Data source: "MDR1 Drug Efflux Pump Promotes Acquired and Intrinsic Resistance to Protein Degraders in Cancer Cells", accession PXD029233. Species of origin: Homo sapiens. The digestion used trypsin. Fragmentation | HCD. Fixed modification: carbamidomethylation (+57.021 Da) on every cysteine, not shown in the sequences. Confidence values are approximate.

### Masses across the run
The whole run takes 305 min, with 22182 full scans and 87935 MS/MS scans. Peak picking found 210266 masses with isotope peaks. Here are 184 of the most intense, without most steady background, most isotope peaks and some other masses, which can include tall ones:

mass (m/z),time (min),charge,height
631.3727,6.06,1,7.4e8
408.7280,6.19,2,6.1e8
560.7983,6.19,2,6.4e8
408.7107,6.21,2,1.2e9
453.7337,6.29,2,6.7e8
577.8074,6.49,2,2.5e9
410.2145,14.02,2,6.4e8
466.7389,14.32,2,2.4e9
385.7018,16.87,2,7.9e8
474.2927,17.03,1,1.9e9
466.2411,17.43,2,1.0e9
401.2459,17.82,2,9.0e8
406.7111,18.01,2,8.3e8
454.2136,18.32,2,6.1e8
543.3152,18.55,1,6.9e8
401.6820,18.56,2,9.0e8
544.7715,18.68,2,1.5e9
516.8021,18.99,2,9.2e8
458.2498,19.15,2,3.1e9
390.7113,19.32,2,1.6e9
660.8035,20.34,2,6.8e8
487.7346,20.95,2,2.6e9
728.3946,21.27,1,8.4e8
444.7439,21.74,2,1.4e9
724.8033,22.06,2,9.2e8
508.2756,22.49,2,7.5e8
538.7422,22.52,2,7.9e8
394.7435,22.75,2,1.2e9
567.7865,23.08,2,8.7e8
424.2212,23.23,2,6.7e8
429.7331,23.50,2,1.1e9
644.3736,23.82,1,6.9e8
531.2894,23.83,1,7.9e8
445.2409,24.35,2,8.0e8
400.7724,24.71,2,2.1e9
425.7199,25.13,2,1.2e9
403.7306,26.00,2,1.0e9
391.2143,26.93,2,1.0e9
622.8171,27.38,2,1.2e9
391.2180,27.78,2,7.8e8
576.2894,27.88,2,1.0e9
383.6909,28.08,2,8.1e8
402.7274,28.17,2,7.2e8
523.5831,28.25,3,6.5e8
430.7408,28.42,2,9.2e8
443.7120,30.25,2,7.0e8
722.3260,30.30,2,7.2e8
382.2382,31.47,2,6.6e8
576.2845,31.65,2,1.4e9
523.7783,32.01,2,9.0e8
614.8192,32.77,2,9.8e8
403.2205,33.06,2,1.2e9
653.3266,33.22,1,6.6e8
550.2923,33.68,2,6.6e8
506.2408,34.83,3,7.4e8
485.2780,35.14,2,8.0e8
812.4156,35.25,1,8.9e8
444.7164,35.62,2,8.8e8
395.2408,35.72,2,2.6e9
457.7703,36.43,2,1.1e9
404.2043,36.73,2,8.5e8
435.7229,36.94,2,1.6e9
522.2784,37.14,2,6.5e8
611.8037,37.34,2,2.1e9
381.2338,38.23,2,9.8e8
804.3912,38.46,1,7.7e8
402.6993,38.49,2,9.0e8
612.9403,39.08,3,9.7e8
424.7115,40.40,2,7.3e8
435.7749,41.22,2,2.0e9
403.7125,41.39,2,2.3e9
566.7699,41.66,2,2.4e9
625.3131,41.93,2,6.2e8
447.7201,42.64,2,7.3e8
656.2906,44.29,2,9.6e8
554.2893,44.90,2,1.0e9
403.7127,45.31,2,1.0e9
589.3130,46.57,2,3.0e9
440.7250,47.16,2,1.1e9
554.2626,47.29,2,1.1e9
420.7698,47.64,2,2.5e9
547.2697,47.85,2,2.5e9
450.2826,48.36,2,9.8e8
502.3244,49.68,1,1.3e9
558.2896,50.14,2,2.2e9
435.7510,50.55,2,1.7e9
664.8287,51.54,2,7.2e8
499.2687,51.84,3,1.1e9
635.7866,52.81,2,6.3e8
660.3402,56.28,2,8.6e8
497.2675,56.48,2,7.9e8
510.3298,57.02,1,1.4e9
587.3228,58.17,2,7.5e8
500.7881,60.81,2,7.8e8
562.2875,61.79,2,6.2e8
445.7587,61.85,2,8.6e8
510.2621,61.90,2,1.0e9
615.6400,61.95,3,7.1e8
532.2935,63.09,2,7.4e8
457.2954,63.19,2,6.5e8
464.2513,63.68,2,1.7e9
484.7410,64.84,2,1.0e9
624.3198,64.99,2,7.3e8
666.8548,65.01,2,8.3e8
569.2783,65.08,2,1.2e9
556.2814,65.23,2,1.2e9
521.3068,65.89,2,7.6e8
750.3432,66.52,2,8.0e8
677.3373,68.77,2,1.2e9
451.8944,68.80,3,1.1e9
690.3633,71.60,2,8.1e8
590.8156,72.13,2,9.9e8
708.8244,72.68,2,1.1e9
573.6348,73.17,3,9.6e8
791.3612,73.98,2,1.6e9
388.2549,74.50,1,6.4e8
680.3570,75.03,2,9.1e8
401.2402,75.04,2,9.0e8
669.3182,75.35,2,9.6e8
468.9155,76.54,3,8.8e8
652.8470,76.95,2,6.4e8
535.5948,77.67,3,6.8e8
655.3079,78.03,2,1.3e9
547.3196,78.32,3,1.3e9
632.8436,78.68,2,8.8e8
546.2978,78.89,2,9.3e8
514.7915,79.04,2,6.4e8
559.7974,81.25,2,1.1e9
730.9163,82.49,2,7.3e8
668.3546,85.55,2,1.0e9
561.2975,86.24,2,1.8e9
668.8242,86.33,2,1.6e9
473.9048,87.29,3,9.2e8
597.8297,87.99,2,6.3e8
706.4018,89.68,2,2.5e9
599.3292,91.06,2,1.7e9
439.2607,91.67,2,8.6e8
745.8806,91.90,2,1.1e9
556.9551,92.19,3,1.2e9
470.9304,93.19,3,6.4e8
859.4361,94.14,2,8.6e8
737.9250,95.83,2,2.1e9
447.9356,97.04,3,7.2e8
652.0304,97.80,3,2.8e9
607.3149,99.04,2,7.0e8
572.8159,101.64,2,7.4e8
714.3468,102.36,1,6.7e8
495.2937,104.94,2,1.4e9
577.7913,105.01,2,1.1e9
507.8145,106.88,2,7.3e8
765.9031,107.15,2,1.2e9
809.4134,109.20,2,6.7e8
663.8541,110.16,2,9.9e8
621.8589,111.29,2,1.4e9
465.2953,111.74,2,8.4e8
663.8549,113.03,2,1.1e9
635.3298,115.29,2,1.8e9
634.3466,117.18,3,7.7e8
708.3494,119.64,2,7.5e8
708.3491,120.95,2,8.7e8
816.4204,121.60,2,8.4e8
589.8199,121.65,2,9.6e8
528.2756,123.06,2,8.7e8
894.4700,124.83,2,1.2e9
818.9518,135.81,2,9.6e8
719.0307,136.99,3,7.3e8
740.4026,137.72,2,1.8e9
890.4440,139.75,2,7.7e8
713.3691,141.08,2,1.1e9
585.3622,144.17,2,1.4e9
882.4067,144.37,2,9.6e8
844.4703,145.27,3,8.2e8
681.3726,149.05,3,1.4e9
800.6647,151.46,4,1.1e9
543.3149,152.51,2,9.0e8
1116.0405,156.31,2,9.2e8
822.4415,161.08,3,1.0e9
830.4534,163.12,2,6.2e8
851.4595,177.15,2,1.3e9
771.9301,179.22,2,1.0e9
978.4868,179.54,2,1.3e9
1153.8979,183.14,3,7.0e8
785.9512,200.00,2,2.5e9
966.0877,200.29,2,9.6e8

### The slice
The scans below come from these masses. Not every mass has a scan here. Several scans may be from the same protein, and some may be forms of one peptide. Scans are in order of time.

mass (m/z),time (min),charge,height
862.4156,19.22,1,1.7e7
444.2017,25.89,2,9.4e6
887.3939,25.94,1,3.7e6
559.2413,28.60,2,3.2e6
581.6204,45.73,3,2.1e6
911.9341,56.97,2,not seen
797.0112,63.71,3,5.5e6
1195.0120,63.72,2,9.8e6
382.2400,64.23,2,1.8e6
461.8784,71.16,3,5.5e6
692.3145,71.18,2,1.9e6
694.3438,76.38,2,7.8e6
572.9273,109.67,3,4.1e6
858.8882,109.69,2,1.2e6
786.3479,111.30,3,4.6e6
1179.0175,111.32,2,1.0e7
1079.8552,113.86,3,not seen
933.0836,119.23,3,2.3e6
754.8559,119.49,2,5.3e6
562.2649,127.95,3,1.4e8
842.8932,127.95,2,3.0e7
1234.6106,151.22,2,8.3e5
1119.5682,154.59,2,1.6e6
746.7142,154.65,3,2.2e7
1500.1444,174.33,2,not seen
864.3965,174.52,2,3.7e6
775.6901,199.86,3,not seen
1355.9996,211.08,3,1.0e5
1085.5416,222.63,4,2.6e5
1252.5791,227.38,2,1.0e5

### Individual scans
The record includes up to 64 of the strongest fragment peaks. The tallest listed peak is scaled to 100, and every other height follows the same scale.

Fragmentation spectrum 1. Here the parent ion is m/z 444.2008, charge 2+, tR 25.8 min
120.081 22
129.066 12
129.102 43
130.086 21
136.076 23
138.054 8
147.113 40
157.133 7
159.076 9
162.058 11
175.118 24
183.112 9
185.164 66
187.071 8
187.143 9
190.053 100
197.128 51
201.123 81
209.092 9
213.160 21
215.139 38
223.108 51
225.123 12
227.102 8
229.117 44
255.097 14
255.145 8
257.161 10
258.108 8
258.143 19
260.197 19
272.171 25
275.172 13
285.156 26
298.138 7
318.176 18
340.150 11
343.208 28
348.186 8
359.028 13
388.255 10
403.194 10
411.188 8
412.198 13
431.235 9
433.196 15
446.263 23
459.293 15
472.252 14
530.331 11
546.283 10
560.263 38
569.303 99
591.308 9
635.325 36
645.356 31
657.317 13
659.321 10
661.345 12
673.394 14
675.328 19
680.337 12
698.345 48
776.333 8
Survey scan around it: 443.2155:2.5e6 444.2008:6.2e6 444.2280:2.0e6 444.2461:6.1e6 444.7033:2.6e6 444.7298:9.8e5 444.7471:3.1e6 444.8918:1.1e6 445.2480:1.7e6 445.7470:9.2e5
Peak annotations: y1 +R at 175.118; y2 +P at 272.171; y3 +A at 343.208; y4 +E at 472.252; y5 +P at 569.303; y5++ at 285.156; y6 +E at 698.345; b1 +(ac)-M(ox) at 190.053; y2-NH3 at 255.145; y6-H2O at 680.337; b2-CH4SO at 255.097; a1 at 162.058; parent-CH4SO++ at 412.198; internal PEA at 298.138
ID: (ac)-M(ox)EPEAPR
Match confidence: very strong
Next best: none found

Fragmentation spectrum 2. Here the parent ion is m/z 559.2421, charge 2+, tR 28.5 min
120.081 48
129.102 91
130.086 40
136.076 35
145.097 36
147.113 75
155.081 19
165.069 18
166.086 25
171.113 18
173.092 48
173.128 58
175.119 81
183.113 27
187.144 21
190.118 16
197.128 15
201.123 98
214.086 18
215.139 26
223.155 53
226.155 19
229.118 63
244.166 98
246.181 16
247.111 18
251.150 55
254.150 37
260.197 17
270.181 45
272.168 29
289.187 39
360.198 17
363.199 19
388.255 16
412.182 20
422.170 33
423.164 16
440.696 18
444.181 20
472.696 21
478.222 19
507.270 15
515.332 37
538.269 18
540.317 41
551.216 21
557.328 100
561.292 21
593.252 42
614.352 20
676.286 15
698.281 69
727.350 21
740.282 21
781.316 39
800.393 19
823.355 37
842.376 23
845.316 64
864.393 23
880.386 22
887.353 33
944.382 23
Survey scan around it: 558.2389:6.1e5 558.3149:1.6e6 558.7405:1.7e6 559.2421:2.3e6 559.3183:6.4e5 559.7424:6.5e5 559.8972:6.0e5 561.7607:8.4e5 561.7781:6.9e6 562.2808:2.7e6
Peak annotations: y1 +K at 147.113; y3 +CD at 422.170; y4 +E at 551.216; y5 +F at 698.281; y6 +M(ox) at 845.316; y6++ at 423.164; y7 +V at 944.382; y7++ at 472.696; b2 +AT at 173.092; y1-H2O at 129.102; y1-NH3 at 130.086; y6-CH4SO at 781.316; y7-CH4SO at 880.386; y7-CH4SO++ at 440.696; b2-H2O at 155.081; b3-H2O at 254.150; a2 at 145.097; a3 at 244.166; Imm-F at 120.081
ID: ATVM(ox)FECDK as its M+1 isotope
Match confidence: strong
Next best: none found
Further peaks fit a co-eluting peptide: VEFM(ox)DDTSR [z=2] - y1 at 175.119; b2 at 229.118; y3 at 363.199; y4 at 478.222; y5 at 593.252; y7 at 887.353

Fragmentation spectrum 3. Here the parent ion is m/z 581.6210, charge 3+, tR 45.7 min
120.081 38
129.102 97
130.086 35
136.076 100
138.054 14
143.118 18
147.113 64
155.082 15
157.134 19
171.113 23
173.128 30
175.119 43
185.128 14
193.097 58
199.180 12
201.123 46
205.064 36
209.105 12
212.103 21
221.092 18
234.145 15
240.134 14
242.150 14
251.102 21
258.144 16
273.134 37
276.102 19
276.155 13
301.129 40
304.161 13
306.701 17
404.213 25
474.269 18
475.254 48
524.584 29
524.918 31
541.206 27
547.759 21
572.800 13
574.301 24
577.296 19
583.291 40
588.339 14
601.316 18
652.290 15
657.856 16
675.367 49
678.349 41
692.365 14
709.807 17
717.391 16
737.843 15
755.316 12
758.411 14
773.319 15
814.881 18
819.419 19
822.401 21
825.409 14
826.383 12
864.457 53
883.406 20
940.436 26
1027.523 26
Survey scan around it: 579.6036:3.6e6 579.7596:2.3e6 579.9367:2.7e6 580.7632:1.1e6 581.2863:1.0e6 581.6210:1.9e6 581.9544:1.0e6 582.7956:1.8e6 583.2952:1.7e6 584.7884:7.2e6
Peak annotations: y1 +K at 147.113; y2 +S at 234.145; y6 at 692.365; y13++ at 737.843; y14+++ +P at 524.584; y15++ +G at 814.881; b2 +LG at 171.113; y1-H2O at 129.102; y1-NH3 at 130.086; a2 at 143.118; y14+++ 13C at 524.918
ID: LGPNSETDHVTPM(ox)ISK as its M+1 isotope
Match confidence: strong
Next best: none found

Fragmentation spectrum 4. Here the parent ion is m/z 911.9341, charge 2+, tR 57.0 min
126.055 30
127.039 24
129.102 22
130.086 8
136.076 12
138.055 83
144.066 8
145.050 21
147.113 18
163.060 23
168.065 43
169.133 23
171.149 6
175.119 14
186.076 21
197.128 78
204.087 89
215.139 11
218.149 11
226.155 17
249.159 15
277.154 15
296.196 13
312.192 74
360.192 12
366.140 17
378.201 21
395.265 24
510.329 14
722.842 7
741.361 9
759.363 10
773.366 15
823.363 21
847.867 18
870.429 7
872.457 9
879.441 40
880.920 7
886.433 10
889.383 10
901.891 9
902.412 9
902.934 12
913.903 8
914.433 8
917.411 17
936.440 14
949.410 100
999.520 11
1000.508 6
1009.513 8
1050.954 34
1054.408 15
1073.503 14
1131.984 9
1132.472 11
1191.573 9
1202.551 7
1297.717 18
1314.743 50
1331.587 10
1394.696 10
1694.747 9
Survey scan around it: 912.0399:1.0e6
Peak annotations: y1 +K at 147.113; y2 +A at 218.149; y7 at 823.363; y8 +L at 936.440; y9 +H at 1073.503; y10 +E at 1202.551; y11 +E at 1331.587; y12++ +L at 722.842; y13++ +T at 773.366; b2 +LY at 277.154; b3 +T at 378.201; b7 at 886.433; b8 +L at 999.520; y1-H2O at 129.102; y1-NH3 at 130.086; y7-CH4SO at 759.363; y9-CH4SO at 1009.513; y13-CH4SO++ at 741.361; b3-H2O at 360.192; a2 at 249.159; parent-CH4SO++ at 879.441; parent-NH3++ at 902.934; Imm-Y at 136.076
ID: LYTLEEHLSNEM(ox)QAK as its M+1 isotope
Match confidence: very strong
Next best: none found

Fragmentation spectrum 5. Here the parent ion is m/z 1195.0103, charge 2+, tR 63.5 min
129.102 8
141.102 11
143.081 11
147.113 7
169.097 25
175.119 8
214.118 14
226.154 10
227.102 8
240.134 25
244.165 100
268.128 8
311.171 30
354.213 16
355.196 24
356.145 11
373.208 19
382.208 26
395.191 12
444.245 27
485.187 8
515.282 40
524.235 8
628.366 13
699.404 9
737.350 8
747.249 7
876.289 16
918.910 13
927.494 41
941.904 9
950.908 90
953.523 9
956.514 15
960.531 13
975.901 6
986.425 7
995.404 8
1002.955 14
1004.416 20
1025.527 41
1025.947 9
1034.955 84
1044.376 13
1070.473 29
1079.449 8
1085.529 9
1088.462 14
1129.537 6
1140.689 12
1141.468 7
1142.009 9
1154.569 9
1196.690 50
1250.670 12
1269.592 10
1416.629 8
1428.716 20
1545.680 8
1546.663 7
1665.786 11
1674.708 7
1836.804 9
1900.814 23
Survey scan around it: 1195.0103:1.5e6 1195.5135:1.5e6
Peak annotations: y1 +K at 147.113; y2 +P at 244.165; y3 +E at 373.208; y4 +A at 444.245; y5 +A at 515.282; y6 +L at 628.366; y7 +A at 699.404; y17++ at 1004.416; y19++ +PA at 1088.462; b2 +AA at 143.081; b3 +A at 214.118; b4 +P at 311.171; b5 +A at 382.208; b8 +PEE at 737.350; y1-H2O at 129.102; y2-H2O at 226.154; y3-H2O at 355.196; y17-H2O++ at 995.404; y19-H2O++ at 1079.449; a5 at 354.213; internal AAP at 240.134; internal PEE at 356.145; internal PAPE at 395.191; internal PEEE at 485.187; internal PAPEE at 524.235
ID: AAAPAPEEEM(diox)DECEQALAAEPK
Match confidence: strong
Next best: none found

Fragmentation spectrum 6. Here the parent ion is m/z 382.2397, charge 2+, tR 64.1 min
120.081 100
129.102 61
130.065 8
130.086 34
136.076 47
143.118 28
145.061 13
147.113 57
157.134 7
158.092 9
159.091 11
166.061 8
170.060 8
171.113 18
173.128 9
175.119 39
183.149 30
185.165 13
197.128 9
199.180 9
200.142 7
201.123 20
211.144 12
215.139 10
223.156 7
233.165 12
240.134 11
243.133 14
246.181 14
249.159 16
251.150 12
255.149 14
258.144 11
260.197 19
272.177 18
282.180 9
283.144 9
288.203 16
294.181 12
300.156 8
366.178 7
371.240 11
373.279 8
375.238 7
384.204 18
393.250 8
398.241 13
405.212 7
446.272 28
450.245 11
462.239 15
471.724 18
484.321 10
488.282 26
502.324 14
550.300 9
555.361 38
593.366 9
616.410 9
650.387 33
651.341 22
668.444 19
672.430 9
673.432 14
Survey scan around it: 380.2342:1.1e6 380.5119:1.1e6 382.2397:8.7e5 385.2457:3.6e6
Peak annotations: y1 +K at 147.113; y2 +V at 246.181; y3 +F at 393.250; y5 +SL at 593.366; y6 +G at 650.387; b2 +LG at 171.113; b3 +S at 258.144; y1-H2O at 129.102; y1-NH3 at 130.086; y3-H2O at 375.238; b3-H2O at 240.134; a2 at 143.118; internal GSLF at 405.212; Imm-F at 120.081
ID: LGSLFVK
Match confidence: very strong
Next best: none found

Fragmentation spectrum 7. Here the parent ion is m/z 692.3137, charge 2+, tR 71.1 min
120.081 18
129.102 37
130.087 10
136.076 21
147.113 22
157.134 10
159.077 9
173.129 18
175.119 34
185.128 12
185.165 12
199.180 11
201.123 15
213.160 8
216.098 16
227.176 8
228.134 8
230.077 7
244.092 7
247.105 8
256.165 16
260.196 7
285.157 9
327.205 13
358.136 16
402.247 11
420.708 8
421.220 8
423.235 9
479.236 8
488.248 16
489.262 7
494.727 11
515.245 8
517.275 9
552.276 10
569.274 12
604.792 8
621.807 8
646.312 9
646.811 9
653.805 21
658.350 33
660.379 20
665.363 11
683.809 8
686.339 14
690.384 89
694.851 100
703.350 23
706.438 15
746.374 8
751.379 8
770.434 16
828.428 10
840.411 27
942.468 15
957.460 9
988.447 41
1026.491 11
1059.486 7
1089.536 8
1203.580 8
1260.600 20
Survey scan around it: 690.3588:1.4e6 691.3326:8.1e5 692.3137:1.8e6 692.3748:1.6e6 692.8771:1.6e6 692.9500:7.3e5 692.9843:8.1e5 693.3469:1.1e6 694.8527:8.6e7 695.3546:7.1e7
Peak annotations: y1 +R at 175.119; y3 +NI at 402.247; y4 +D at 517.275; y5 +W at 703.350; y6 +H at 840.411; y6++ at 420.708; y7 +W at 1026.491; b2 +ND at 230.077; b3 +Q at 358.136
ID: NDQWHWDNIR
Match confidence: very strong
Next best: none found
Further peaks fit a co-eluting peptide: SALNEVHLVVM(ox)R [z=2] - b2 at 159.077; y3 at 421.220; b5 at 515.245; b7 at 751.379; y6 at 770.434

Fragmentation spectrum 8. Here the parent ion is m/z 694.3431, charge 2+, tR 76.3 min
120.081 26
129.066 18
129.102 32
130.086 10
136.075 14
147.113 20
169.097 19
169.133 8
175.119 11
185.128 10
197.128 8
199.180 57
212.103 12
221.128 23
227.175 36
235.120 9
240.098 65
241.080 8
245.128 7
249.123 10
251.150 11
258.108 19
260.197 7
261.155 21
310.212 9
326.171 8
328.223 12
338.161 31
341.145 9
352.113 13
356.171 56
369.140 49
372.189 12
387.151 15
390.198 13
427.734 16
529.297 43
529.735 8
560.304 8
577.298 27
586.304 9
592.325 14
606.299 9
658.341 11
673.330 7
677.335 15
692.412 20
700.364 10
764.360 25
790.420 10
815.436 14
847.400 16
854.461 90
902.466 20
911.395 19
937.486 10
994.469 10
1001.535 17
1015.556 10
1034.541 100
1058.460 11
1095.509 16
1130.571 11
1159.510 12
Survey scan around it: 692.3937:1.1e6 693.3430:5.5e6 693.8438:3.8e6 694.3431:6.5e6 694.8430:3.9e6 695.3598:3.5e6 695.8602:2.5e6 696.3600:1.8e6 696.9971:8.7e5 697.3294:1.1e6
Peak annotations: y1 +K at 147.113; y5 at 529.297; y6 +E at 658.341; y8 +PV at 854.461; y8++ at 427.734; y9 +F at 1001.535; y10 +E at 1130.571; b2 +EQ at 258.108; b3 +E at 387.151; y1-H2O at 129.102; y1-NH3 at 130.086; b2-H2O at 240.098; b2-NH3 at 241.080; b3-H2O at 369.140; internal PVE at 326.171; Imm-F at 120.081
ID: EQEFPVEPVGEK
Match confidence: very strong
Next best: none found
Further peaks fit a co-eluting peptide: LLTFM(ox)GM(ox)AVENK [z=2] - b2 at 227.175; y2 at 261.155; b3 at 328.223; y3 at 390.198; y5 at 560.304; y7 at 764.360; y8 at 911.395; y9 at 1058.460; y10 at 1159.510

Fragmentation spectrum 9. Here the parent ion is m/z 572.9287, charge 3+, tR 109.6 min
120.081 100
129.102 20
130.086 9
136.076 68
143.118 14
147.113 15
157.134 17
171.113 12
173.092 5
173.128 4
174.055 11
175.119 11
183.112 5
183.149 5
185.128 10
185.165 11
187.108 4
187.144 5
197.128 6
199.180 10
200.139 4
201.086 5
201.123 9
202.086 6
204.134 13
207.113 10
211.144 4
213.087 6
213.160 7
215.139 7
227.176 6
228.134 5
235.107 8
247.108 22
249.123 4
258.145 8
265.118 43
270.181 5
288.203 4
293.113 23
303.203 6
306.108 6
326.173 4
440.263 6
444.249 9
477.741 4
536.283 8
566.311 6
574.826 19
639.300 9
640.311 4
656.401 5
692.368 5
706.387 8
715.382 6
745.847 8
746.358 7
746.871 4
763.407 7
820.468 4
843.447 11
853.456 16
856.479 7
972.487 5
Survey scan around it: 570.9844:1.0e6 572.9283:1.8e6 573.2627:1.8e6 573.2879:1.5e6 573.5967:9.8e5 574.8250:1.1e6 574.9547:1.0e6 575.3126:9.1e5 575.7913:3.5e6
Peak annotations: y1 +K at 147.113; y2 +G at 204.134; y3 +V at 303.203; y4 +H at 440.263; y6 +FQ at 715.382; y8 +GA at 843.447; y9 +E at 972.487; y11++ +SW(diox) at 639.300; b2 +EY at 293.113; y1-H2O at 129.102; y1-NH3 at 130.086; y2-NH3 at 187.108; y9-H2O++ at 477.741; a2 at 265.118; internal FS-CO at 207.113; internal FS at 235.107; internal SW(diox) at 306.108; Imm-F at 120.081; Imm-Y at 136.076
ID: EYFSW(diox)EGAFQHVGK
Match confidence: strong
Next best: none found

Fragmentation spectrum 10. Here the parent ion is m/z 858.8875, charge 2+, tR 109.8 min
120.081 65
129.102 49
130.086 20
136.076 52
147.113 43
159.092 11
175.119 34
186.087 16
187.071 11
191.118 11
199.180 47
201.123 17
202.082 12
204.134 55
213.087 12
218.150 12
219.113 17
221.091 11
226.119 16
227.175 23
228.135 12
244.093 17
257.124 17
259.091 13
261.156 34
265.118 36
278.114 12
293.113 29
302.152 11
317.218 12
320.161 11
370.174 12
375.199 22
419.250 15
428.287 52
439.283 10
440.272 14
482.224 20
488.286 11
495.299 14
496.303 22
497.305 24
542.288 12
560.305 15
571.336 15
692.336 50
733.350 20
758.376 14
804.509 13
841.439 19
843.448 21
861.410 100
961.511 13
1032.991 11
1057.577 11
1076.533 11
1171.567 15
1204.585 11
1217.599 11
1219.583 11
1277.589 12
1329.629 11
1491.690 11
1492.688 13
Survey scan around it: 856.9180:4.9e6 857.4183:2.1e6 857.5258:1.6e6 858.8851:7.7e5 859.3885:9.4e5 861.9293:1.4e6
Peak annotations: y1 +K at 147.113; y2 +G at 204.134; y8 at 843.448; y11 +SW(diox)E at 1277.589; b2 +EY at 293.113; y1-H2O at 129.102; y1-NH3 at 130.086; a2 at 265.118; Imm-F at 120.081; Imm-Y at 136.076; Imm-W at 159.092
ID: EYFSW(diox)EGAFQHVGK
Match confidence: weak
Next best: none found

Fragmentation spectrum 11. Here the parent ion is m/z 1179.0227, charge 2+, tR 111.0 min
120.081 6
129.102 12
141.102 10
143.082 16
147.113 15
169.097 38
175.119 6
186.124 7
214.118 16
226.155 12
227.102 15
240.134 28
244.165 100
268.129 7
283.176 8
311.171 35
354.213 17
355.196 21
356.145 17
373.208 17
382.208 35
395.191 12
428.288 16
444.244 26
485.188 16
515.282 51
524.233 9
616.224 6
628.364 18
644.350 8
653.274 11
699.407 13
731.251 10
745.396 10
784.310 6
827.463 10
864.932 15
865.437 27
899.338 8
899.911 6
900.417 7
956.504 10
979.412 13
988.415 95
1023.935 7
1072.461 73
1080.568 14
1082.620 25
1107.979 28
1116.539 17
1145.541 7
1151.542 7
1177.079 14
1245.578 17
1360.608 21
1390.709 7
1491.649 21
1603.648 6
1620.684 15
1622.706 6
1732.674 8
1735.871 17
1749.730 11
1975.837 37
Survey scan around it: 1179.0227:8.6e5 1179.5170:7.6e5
Relative to scan 5, this peptide measures about 31.98 Da lighter. The peaks in common include scan 5's b5, y1, y2, y3, y4, y5, y6 and y7. Shifted by that mass, divided by the ion's charge: that scan's y17++ to 988.415, y19++ to 1072.461.
Peak annotations: y1 +K at 147.113; y2 +P at 244.165; y3 +E at 373.208; y4 +A at 444.244; y5 +A at 515.282; y6 +L at 628.364; y7 +A at 699.407; y8 +Q at 827.463; y9 +E at 956.504; y10 +C at 1116.539; y11 +E at 1245.578; y12 +D at 1360.608; y13 +M at 1491.649; y14 +E at 1620.684; y15 +E at 1749.730; y17 +PE at 1975.837; y17++ at 988.415; y18++ +A at 1023.935; y19++ +P at 1072.461; y20++ +A at 1107.979; b2 +AA at 143.082; b3 +A at 214.118; b4 +P at 311.171; b5 +A at 382.208; y1-H2O at 129.102; y2-H2O at 226.155; y3-H2O at 355.196; y14-NH3 at 1603.648; b10-H2O at 979.412; a3 at 186.124; a4 at 283.176; a5 at 354.213; internal AP-CO at 141.102; internal AP at 169.097; internal PE at 227.102; internal AAP at 240.134; internal PEE at 356.145; internal PAPE at 395.191; internal PEEE at 485.188; internal PAPEE at 524.233; internal PEEEM at 616.224; internal PAPEEE at 653.274; internal PEEEMD at 731.251
ID: AAAPAPEEEMDECEQALAAEPK
Match confidence: very strong
Next best: none found

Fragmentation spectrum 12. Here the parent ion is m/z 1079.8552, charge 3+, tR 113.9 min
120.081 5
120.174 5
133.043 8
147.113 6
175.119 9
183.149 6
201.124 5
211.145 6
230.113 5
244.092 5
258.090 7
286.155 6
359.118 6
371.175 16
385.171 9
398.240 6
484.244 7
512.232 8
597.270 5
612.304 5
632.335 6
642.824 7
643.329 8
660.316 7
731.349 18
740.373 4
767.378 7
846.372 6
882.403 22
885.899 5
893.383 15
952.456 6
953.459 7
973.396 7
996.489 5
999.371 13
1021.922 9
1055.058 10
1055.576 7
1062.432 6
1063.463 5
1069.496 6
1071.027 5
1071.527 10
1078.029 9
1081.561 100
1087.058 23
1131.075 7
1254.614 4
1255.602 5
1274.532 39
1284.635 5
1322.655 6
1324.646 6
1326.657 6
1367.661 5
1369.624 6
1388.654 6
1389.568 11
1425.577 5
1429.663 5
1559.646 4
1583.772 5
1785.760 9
Peak annotations: y1 +K at 147.113; y4 +PGP at 398.240; y13 at 1322.655; y22++ at 1087.058; y28++ at 1367.661; b11 at 1063.463; y22-CH4SO++ at 1055.058; b4-H2O at 385.171; b5-H2O at 484.244
ID: DSLSVSSNDASPPASVASLQPHM(ox)IGAQSSPGPK as its M+2 isotope
Match confidence: weak
Next best: none found

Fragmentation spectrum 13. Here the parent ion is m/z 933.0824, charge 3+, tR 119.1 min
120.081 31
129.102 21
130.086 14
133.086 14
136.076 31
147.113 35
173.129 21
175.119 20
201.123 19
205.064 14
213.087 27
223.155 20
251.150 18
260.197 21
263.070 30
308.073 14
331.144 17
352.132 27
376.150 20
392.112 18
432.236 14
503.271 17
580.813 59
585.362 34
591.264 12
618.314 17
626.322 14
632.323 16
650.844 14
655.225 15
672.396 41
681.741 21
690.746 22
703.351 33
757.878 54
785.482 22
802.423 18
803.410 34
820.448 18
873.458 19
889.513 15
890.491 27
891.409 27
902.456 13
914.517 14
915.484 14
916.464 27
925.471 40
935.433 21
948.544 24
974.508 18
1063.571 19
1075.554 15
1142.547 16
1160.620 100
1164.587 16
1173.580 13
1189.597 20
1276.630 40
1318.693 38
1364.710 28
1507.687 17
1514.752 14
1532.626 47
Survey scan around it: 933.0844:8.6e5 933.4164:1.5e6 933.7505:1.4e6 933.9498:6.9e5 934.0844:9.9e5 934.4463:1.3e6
Peak annotations: y1 +K at 147.113; y2 +L at 260.197; y5 +PEV at 585.362; y6 +S at 672.396; y7 +I at 785.482; y8 +Y at 948.544; y9 +D at 1063.571; y10 +P at 1160.620; y10++ at 580.813; y12 +GT at 1318.693; b2 +M(ox)D at 263.070; b3 +E at 392.112; b11++ at 655.225; b12++ +A at 690.746; y1-H2O at 129.102; y1-NH3 at 130.086; y12-H2O++ at 650.844; b12-H2O++ at 681.741; internal PDY at 376.150; Imm-Y at 136.076
ID: M(ox)DETGM(ox)VHCDTAVGTPDYISPEVLK
Match confidence: very strong
Next best: none found

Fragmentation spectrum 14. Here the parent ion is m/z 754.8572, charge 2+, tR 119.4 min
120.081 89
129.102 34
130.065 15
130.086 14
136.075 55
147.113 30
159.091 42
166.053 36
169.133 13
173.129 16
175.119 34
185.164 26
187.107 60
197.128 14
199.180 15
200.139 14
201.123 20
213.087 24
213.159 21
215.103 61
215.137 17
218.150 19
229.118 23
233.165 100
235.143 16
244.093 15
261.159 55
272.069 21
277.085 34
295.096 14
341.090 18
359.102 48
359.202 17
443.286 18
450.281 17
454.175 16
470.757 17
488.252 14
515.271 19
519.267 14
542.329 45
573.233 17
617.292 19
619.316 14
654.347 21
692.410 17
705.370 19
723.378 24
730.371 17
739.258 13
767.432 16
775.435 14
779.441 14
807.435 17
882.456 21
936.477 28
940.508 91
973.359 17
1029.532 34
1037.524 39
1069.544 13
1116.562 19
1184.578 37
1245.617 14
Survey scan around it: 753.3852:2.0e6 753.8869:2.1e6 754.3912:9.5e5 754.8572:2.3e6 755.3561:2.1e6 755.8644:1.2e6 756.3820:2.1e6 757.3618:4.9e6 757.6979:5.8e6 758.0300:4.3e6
Peak annotations: y1 +K at 147.113; y3 +FR at 450.281; y5 +LE at 692.410; y6 +D at 807.435; y7 +E at 936.477; y8 +T at 1037.524; y8++ at 519.267; b2 +CQ(-nh3) at 272.069; b3 +S at 359.102; b5 +LT at 573.233; y1-H2O at 129.102; y1-NH3 at 130.086; b3-H2O at 341.090; b4-H2O at 454.175; Imm-F at 120.081
ID: CQ(-nh3)SLTEDLEFRK
Match confidence: moderate
Next best: none found

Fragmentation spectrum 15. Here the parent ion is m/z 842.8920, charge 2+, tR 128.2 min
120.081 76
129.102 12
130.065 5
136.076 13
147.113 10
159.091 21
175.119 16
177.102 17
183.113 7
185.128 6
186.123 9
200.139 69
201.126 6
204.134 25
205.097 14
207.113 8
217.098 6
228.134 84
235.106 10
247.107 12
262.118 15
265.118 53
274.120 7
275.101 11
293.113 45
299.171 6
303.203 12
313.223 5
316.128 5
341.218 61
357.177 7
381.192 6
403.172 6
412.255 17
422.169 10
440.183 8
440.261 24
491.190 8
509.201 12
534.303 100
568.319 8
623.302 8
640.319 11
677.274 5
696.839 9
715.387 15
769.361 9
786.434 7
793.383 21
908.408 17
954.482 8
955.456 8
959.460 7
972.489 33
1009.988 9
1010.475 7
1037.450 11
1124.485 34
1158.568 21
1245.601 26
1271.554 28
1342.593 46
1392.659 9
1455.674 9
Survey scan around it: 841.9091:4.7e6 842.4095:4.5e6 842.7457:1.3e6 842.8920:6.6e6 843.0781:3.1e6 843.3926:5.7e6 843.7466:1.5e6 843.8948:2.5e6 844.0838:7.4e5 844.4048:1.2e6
Relative to scan 9, this peptide measures about 31.99 Da lighter. The peaks in common include that scan's b2, y1, y2, y3, y4, y6 and y9. Moved by the same mass, divided by the ion's charge: scan 9's y11++ to 623.302.
Peak annotations: y1 +K at 147.113; y2 +G at 204.134; y3 +V at 303.203; y4 +H at 440.261; y5 +Q at 568.319; y6 +F at 715.387; y9 +EGA at 972.489; y10 +W at 1158.568; y11 +S at 1245.601; y11++ at 623.302; y12 +F at 1392.659; y12++ at 696.839; b2 +EY at 293.113; b3 +F at 440.183; y1-H2O at 129.102; y2-H2O at 186.123; y9-H2O at 954.482; y9-NH3 at 955.456; y13-H2O++ at 769.361; b2-H2O at 275.101; b3-H2O at 422.169; b4-H2O at 509.201; a2 at 265.118; Imm-F at 120.081; Imm-Y at 136.076; Imm-W at 159.091
ID: EYFSWEGAFQHVGK
Match confidence: very strong
Next best: none found
Further peaks fit a co-eluting peptide: NLIAFSEDGSDPYVR [z=2] - y1 at 175.119; b2 at 228.134; b3 at 341.218; b4 at 412.255; y4 at 534.303; y7 at 793.383; y8 at 908.408; y9 at 1037.450; y10 at 1124.485; y11 at 1271.554; y12 at 1342.593; y13 at 1455.674

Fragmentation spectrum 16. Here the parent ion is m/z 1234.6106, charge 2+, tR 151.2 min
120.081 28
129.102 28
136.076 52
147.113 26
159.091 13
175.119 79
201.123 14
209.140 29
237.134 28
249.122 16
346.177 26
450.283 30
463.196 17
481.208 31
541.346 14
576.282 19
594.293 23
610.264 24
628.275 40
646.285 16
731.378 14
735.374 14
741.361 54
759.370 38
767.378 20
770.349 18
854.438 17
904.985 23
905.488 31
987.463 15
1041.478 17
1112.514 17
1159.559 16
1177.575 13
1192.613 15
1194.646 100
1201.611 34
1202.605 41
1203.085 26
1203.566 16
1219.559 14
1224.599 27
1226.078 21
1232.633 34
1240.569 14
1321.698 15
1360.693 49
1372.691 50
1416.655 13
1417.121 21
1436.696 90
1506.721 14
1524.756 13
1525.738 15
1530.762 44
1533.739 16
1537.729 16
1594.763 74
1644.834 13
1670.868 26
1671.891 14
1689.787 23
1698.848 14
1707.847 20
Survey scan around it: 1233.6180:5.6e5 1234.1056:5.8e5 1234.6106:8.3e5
Peak annotations: y1 +R at 175.119; y3 +FK at 450.283; y8 at 1041.478; y9 +A at 1112.514; y10 +Q at 1240.569; y12 +PV at 1436.696; y13 +T at 1537.729; y14 +G at 1594.763; y15 +I at 1707.847; b2 +IS at 201.123; b6 at 759.370; y12-CH4SO at 1372.691; y14-CH4SO at 1530.762; b3-H2O at 346.177; b5-H2O at 594.293; b6-H2O at 741.361; a6 at 731.378; parent-CH4SO++ at 1201.611; parent-H2O++ at 1224.599; Imm-F at 120.081; Imm-Y at 136.076
ID: ISYFTFIGTPVQATNM(ox)NDFKR as its M+2 isotope
Match confidence: very strong
Next best: none found

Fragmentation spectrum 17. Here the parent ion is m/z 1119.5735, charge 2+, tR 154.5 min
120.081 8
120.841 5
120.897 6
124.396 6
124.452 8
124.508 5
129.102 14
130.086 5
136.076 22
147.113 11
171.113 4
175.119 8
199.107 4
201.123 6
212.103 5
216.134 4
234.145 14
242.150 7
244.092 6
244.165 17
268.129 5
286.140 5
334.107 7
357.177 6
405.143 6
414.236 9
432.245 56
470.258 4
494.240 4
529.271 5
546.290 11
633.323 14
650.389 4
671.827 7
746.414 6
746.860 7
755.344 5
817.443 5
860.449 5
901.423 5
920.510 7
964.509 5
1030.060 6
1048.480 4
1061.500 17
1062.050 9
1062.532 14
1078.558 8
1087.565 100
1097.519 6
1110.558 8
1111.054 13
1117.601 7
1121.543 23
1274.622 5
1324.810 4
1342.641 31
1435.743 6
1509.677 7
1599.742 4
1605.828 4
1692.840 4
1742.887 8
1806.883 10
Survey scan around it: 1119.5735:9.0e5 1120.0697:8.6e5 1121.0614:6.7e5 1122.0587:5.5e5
Peak annotations: y1 +K at 147.113; y2 +S at 234.145; y4 +PT at 432.245; y5 +N at 546.290; y6 +S at 633.323; y8 +AL at 817.443; y9 +F at 964.509; y19++ at 1062.050; b3 +DM(ox)A at 334.107; b4 +A at 405.143; b11 at 1274.622; b13++ +FA at 746.860; b15 +LS at 1692.840; b16 +N at 1806.883; y1-H2O at 129.102; y1-NH3 at 130.086; y2-H2O at 216.134; y4-H2O at 414.236; b16-CH4SO at 1742.887; parent-CH4SO++ at 1087.565; parent-H2O++ at 1110.558; parent-NH3++ at 1111.054; internal PTS-H2O at 268.129; internal PTS at 286.140; Imm-F at 120.081
ID: DM(ox)AAFNERPIIFALSNPTSK
Match confidence: strong
Next best: none found

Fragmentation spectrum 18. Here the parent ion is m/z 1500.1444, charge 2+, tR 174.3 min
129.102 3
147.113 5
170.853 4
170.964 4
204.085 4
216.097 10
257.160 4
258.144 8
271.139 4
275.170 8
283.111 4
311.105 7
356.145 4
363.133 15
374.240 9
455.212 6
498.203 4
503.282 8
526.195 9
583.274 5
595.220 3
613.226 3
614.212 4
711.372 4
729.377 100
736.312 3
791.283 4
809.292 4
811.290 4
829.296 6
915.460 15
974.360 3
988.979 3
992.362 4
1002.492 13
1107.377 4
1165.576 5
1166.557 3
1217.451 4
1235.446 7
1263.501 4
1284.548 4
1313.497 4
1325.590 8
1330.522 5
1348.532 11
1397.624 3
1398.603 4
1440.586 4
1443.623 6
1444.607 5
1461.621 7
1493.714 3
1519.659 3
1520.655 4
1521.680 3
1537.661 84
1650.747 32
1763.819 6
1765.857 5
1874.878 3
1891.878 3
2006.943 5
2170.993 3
Peak annotations: y1 +K at 147.113; y2 +Q at 275.170; y3 +V at 374.240; y4 +E at 503.282; y6 +PE at 729.377; y7 +W at 915.460; y8 +S at 1002.492; y10 +CY at 1325.590; y11 +D at 1440.586; y12 +P at 1537.661; y13 +L at 1650.747; y14 +I at 1763.819; y15 +Q at 1891.878; y16 +D at 2006.943; b2 +SQ at 216.097; b3 +M(ox) at 363.133; b4 +Y at 526.195; b5 +S at 613.226; b7 +TD at 829.296; b8 +Y at 992.362; b9 +D at 1107.377; b10 +Q at 1235.446; b11 +I at 1348.532; b12 +L at 1461.621; y1-H2O at 129.102; y2-H2O at 257.160; y2-NH3 at 258.144; y6-H2O at 711.372; y12-H2O at 1519.659; y12-NH3 at 1520.655; y15-NH3 at 1874.878; b5-H2O at 595.220; b7-H2O at 811.290; b8-H2O at 974.360; b10-H2O at 1217.451; b11-H2O at 1330.522; b12-CH4SO at 1397.624; b12-H2O at 1443.623; b12-NH3 at 1444.607; a4 at 498.203; internal M(ox)Y-CO at 283.111; internal M(ox)Y at 311.105; internal PEE at 356.145; internal PEEV at 455.212; internal PEEVQ at 583.274; internal PDCYSW at 809.292
ID: SQM(ox)YSTDYDQILPDCYSWPEEVQK as its M+1 isotope
Match confidence: very strong
Next best: none found

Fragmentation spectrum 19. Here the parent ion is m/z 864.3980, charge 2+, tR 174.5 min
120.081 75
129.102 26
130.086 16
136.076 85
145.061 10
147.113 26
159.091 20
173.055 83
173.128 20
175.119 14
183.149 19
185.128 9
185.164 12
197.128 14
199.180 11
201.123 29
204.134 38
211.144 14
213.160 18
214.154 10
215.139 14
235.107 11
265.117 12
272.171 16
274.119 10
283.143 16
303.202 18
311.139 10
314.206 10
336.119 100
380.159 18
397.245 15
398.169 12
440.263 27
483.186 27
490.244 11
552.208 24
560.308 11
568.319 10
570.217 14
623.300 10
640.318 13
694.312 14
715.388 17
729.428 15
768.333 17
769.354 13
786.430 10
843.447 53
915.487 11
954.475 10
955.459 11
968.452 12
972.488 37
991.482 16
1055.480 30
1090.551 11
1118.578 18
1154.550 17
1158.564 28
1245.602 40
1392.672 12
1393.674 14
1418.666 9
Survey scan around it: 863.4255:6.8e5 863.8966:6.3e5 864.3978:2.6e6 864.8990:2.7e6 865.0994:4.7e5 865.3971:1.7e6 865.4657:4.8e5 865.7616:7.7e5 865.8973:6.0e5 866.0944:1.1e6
Compared with scan 15, the neutral mass is about 43.01 Da heavier. Shared peaks include scan 15's y4, y5, y6, y9, y10, y11, y11++ and y12. Shifted by that mass: scan 15's b2 to 336.119, b3 to 483.186.
Peak annotations: y1 +K at 147.113; y2 +G at 204.134; y3 +V at 303.202; y4 +H at 440.263; y5 +Q at 568.319; y6 +F at 715.388; y7 +A at 786.430; y8 +G at 843.447; y9 +E at 972.488; y10 +W at 1158.564; y11 +S at 1245.602; y11++ at 623.300; y12 +F at 1392.672; b1 +(carb)-E at 173.055; b2 +Y at 336.119; b3 +F at 483.186; b4 +S at 570.217; y1-H2O at 129.102; y1-NH3 at 130.086; y9-H2O at 954.475; y9-NH3 at 955.459; b4-H2O at 552.208; a1 at 145.061; internal FS at 235.107; internal SW at 274.119; internal YF-CO at 283.143; internal YF at 311.139; internal YFS-H2O at 380.159; internal YFS at 398.169; Imm-F at 120.081; Imm-Y at 136.076; Imm-W at 159.091; y12 13C at 1393.674
ID: (carb)-EYFSWEGAFQHVGK
Match confidence: strong
Next best: none found

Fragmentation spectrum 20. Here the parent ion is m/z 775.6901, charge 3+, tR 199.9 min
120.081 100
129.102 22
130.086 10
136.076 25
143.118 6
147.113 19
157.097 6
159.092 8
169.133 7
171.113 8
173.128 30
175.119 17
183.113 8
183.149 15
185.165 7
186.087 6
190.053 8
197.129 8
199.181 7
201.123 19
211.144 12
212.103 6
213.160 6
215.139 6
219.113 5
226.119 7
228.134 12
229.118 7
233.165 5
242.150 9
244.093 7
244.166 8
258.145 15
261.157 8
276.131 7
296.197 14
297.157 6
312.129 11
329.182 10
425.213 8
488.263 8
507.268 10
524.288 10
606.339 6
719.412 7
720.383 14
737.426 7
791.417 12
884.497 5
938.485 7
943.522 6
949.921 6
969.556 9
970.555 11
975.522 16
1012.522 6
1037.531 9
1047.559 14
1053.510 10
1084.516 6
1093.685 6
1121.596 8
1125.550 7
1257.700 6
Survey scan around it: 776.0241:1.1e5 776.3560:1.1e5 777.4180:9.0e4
Peak annotations: y1 +R at 175.119; y4 +NAF at 507.268; y5 +V at 606.339; y6 +N at 720.383; y7 +A at 791.417; y8 +F at 938.485; y9 +D at 1053.510; Imm-F at 120.081; Imm-Y at 136.076
ID: YGM(ox)NCLIQFEDFANVNAFR
Match confidence: strong
Next best: none found

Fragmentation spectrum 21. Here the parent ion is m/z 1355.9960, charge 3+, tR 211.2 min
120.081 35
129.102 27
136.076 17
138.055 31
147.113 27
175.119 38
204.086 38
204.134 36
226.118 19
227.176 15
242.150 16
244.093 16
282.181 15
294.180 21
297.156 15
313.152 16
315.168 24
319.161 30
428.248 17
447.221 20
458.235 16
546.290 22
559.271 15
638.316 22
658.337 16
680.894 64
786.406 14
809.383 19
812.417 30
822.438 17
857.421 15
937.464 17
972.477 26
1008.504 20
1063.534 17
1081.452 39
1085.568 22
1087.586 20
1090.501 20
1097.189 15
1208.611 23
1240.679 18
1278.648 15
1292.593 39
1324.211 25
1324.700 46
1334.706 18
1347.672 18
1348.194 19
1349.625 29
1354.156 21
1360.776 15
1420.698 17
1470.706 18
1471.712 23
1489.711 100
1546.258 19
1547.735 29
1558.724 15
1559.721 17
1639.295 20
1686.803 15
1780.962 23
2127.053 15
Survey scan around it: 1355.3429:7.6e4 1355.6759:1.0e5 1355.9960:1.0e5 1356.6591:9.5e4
Peak annotations: y1 +R at 175.119; y9 at 1090.501; y13 at 1558.724; y14 +K at 1686.803; y21++ at 1292.593; y25++ at 1489.711; y26++ +I at 1546.258; y27++ +W at 1639.295; b6 at 559.271; b7 +V at 658.337; b8 +Q at 786.406; b9 +W at 972.477; b10 +I at 1085.568; b3-H2O at 226.118; b4-H2O at 313.152; a2 at 129.102; internal IPA at 282.181; Imm-F at 120.081; Imm-Y at 136.076; y13 13C at 1559.721
ID: GVSSVEVQWIPALLPSYCQFDKPLEEPAPTYCPER as its M+3 isotope
Match confidence: strong
Next best: none found

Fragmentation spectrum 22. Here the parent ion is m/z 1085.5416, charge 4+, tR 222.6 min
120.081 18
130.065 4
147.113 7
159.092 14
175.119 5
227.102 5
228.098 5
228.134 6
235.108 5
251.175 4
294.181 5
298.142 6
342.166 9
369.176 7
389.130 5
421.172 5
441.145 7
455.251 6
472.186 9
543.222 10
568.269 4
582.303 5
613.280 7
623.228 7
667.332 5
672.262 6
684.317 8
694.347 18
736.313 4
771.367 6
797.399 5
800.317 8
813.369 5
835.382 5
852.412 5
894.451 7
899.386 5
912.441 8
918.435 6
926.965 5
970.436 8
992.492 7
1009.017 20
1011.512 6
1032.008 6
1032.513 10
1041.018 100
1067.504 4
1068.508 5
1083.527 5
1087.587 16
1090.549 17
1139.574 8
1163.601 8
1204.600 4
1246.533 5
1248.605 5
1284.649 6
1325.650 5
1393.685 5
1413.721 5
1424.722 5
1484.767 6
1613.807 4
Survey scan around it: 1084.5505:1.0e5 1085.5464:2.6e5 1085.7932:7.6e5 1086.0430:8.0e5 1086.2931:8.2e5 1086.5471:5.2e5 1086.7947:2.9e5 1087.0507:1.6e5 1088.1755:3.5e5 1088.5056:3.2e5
Peak annotations: y1 +K at 147.113; y7 at 852.412; y10 +PTL at 1163.601; y10++ at 582.303; y17++ at 992.492; y18++ +P at 1041.018; y18+++ at 694.347; y19++ +V at 1090.549; y21++ +DI at 1204.600; y24+++ +ADS at 894.451; b9 at 813.369; b10 +V at 912.441; b11 +V at 1011.512; b12 +Q at 1139.574; b13 +W at 1325.650; b14 +V at 1424.722; y7-NH3 at 835.382; y18-CH4SO++ at 1009.017; y18-H2O++ at 1032.008; y18-NH3++ at 1032.513; b3-H2O at 228.098; internal PE at 227.102; internal QV at 228.134; internal SF at 235.108; internal VPP at 294.181; internal PEA at 298.142; internal PEAA at 369.176; internal ADSD at 389.130; internal SFAD at 421.172; internal PEAAAQ at 568.269; Imm-F at 120.081; Imm-W at 159.092
ID: GSTPEAAAQVVQWVSFADSDIVPPASTW(diox)VFPTLGIM(ox)HHNK
Match confidence: very weak
Next best: none found

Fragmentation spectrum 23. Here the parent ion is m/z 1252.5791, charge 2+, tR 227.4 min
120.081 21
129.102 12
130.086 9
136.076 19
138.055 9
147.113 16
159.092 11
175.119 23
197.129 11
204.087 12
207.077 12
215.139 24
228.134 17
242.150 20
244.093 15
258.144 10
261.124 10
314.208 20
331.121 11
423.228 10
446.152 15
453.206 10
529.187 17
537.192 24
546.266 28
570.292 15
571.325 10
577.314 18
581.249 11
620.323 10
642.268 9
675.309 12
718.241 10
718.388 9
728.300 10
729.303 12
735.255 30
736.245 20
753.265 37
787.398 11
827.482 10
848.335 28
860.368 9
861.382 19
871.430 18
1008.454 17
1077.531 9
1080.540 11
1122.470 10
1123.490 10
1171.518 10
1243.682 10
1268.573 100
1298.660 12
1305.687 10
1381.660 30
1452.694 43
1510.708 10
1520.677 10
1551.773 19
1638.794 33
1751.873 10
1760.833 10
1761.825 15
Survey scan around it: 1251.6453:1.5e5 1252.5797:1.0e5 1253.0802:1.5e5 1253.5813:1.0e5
Peak annotations: y1 +K at 147.113; y4 +HFD at 546.266; y5 +E at 675.309; y6 +W at 861.382; y7 +F at 1008.454; y8 +Y at 1171.518; y9 +P at 1268.573; y10 +L at 1381.660; y11 +A at 1452.694; y12 +V at 1551.773; y13 +S at 1638.794; y14 +L at 1751.873; b1 +(carb)-Y at 207.077; b4 +SNE at 537.192; b6 +DT at 753.265; b10 at 1123.490; y1-H2O at 129.102; y1-NH3 at 130.086; b6-H2O at 735.255; b6-NH3 at 736.245; b7-H2O at 848.335; internal TL-H2O at 197.129; internal TL at 215.139; internal NE at 244.093; internal SVA at 258.144; internal PY at 261.124; internal SNED at 446.152; internal PYFWEH at 860.368; Imm-F at 120.081; Imm-Y at 136.076; Imm-W at 159.092
ID: (carb)-YSNEDTLSVALPYFWEHFDK
Match confidence: strong
Next best: none found

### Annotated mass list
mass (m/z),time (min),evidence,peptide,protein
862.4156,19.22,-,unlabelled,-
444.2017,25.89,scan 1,(ac)-M(ox)EPEAPR,ME1
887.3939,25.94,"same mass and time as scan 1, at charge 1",(ac)-M(ox)EPEAPR,ME1
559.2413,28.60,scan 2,ATVM(ox)FECDK as its M+1 isotope,-
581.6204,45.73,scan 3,LGPNSETDHVTPM(ox)ISK as its M+1 isotope,TRIO
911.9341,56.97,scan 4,LYTLEEHLSNEM(ox)QAK as its M+1 isotope,ROCK2
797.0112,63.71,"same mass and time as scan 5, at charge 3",AAAPAPEEEM(diox)DECEQALAAEPK,EEF1G
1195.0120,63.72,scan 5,AAAPAPEEEM(diox)DECEQALAAEPK,EEF1G
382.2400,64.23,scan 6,LGSLFVK,TRIO (or a close relative)
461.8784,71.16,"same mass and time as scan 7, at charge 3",NDQWHWDNIR,ROCK2
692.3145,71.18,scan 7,NDQWHWDNIR,ROCK2
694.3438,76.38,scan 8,EQEFPVEPVGEK,ROCK2
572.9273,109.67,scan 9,EYFSW(diox)EGAFQHVGK,EEF1G
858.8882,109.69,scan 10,EYFSW(diox)EGAFQHVGK (only a guess),"EEF1G, if the peptide is right"
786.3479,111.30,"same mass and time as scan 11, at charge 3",AAAPAPEEEMDECEQALAAEPK,EEF1G
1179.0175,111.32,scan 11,AAAPAPEEEMDECEQALAAEPK,EEF1G
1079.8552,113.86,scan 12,DSLSVSSNDASPPASVASLQPHM(ox)IGAQSSPGPK as its M+2 isotope (uncertain),"TRIO, if the peptide is right"
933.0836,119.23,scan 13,M(ox)DETGM(ox)VHCDTAVGTPDYISPEVLK,ROCK2
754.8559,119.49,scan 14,CQ(-nh3)SLTEDLEFRK (uncertain),"LMNB1, if the peptide is right"
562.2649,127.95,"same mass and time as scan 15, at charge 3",EYFSWEGAFQHVGK,EEF1G
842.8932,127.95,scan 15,EYFSWEGAFQHVGK,EEF1G
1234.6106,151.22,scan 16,ISYFTFIGTPVQATNM(ox)NDFKR as its M+2 isotope,TXNL1
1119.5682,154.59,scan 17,DM(ox)AAFNERPIIFALSNPTSK,ME1
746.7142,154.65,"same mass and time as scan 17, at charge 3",DM(ox)AAFNERPIIFALSNPTSK,ME1
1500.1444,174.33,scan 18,SQM(ox)YSTDYDQILPDCYSWPEEVQK as its M+1 isotope,ME1
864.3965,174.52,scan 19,(carb)-EYFSWEGAFQHVGK,EEF1G
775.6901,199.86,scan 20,YGM(ox)NCLIQFEDFANVNAFR,ME1
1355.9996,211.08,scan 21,GVSSVEVQWIPALLPSYCQFDKPLEEPAPTYCPER as its M+3 isotope,DHX37
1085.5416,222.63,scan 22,GSTPEAAAQVVQWVSFADSDIVPPASTW(diox)VFPTLGIM(ox)HHNK (only a guess),"EEF1G, if the peptide is right"
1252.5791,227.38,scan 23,(carb)-YSNEDTLSVALPYFWEHFDK,EEF1G

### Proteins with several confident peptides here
- Scans 1, 17, 18 and 20: 4 peptides of NADP-dependent malic enzyme (ME1, P48163). These scans cover residues 1-7, 236-254, 393-412 and 542-565 of its 572 residues.
- Scans 3 and 6: 2 peptides of Triple functional domain protein (TRIO, O75962). These scans cover residues 1047-1062 and 2044-2050 of its 3097 residues. 1 of the peptides could also come from a close relative. Scan 12 may belong here too.
- Scans 4, 7, 8 and 13: 4 peptides of Rho-associated protein kinase 2 (ROCK2, O75116). These scans cover residues 239-263, 356-365, 449-463 and 1241-1252 of its 1388 residues.
- Scans 5, 9, 11, 15, 19 and 23: 3 peptides of Elongation factor 1-gamma (EEF1G, P26641). These scans cover residues 254-275, 297-316 and 415-428 of its 437 residues. Scans 10 and 22 may belong here too.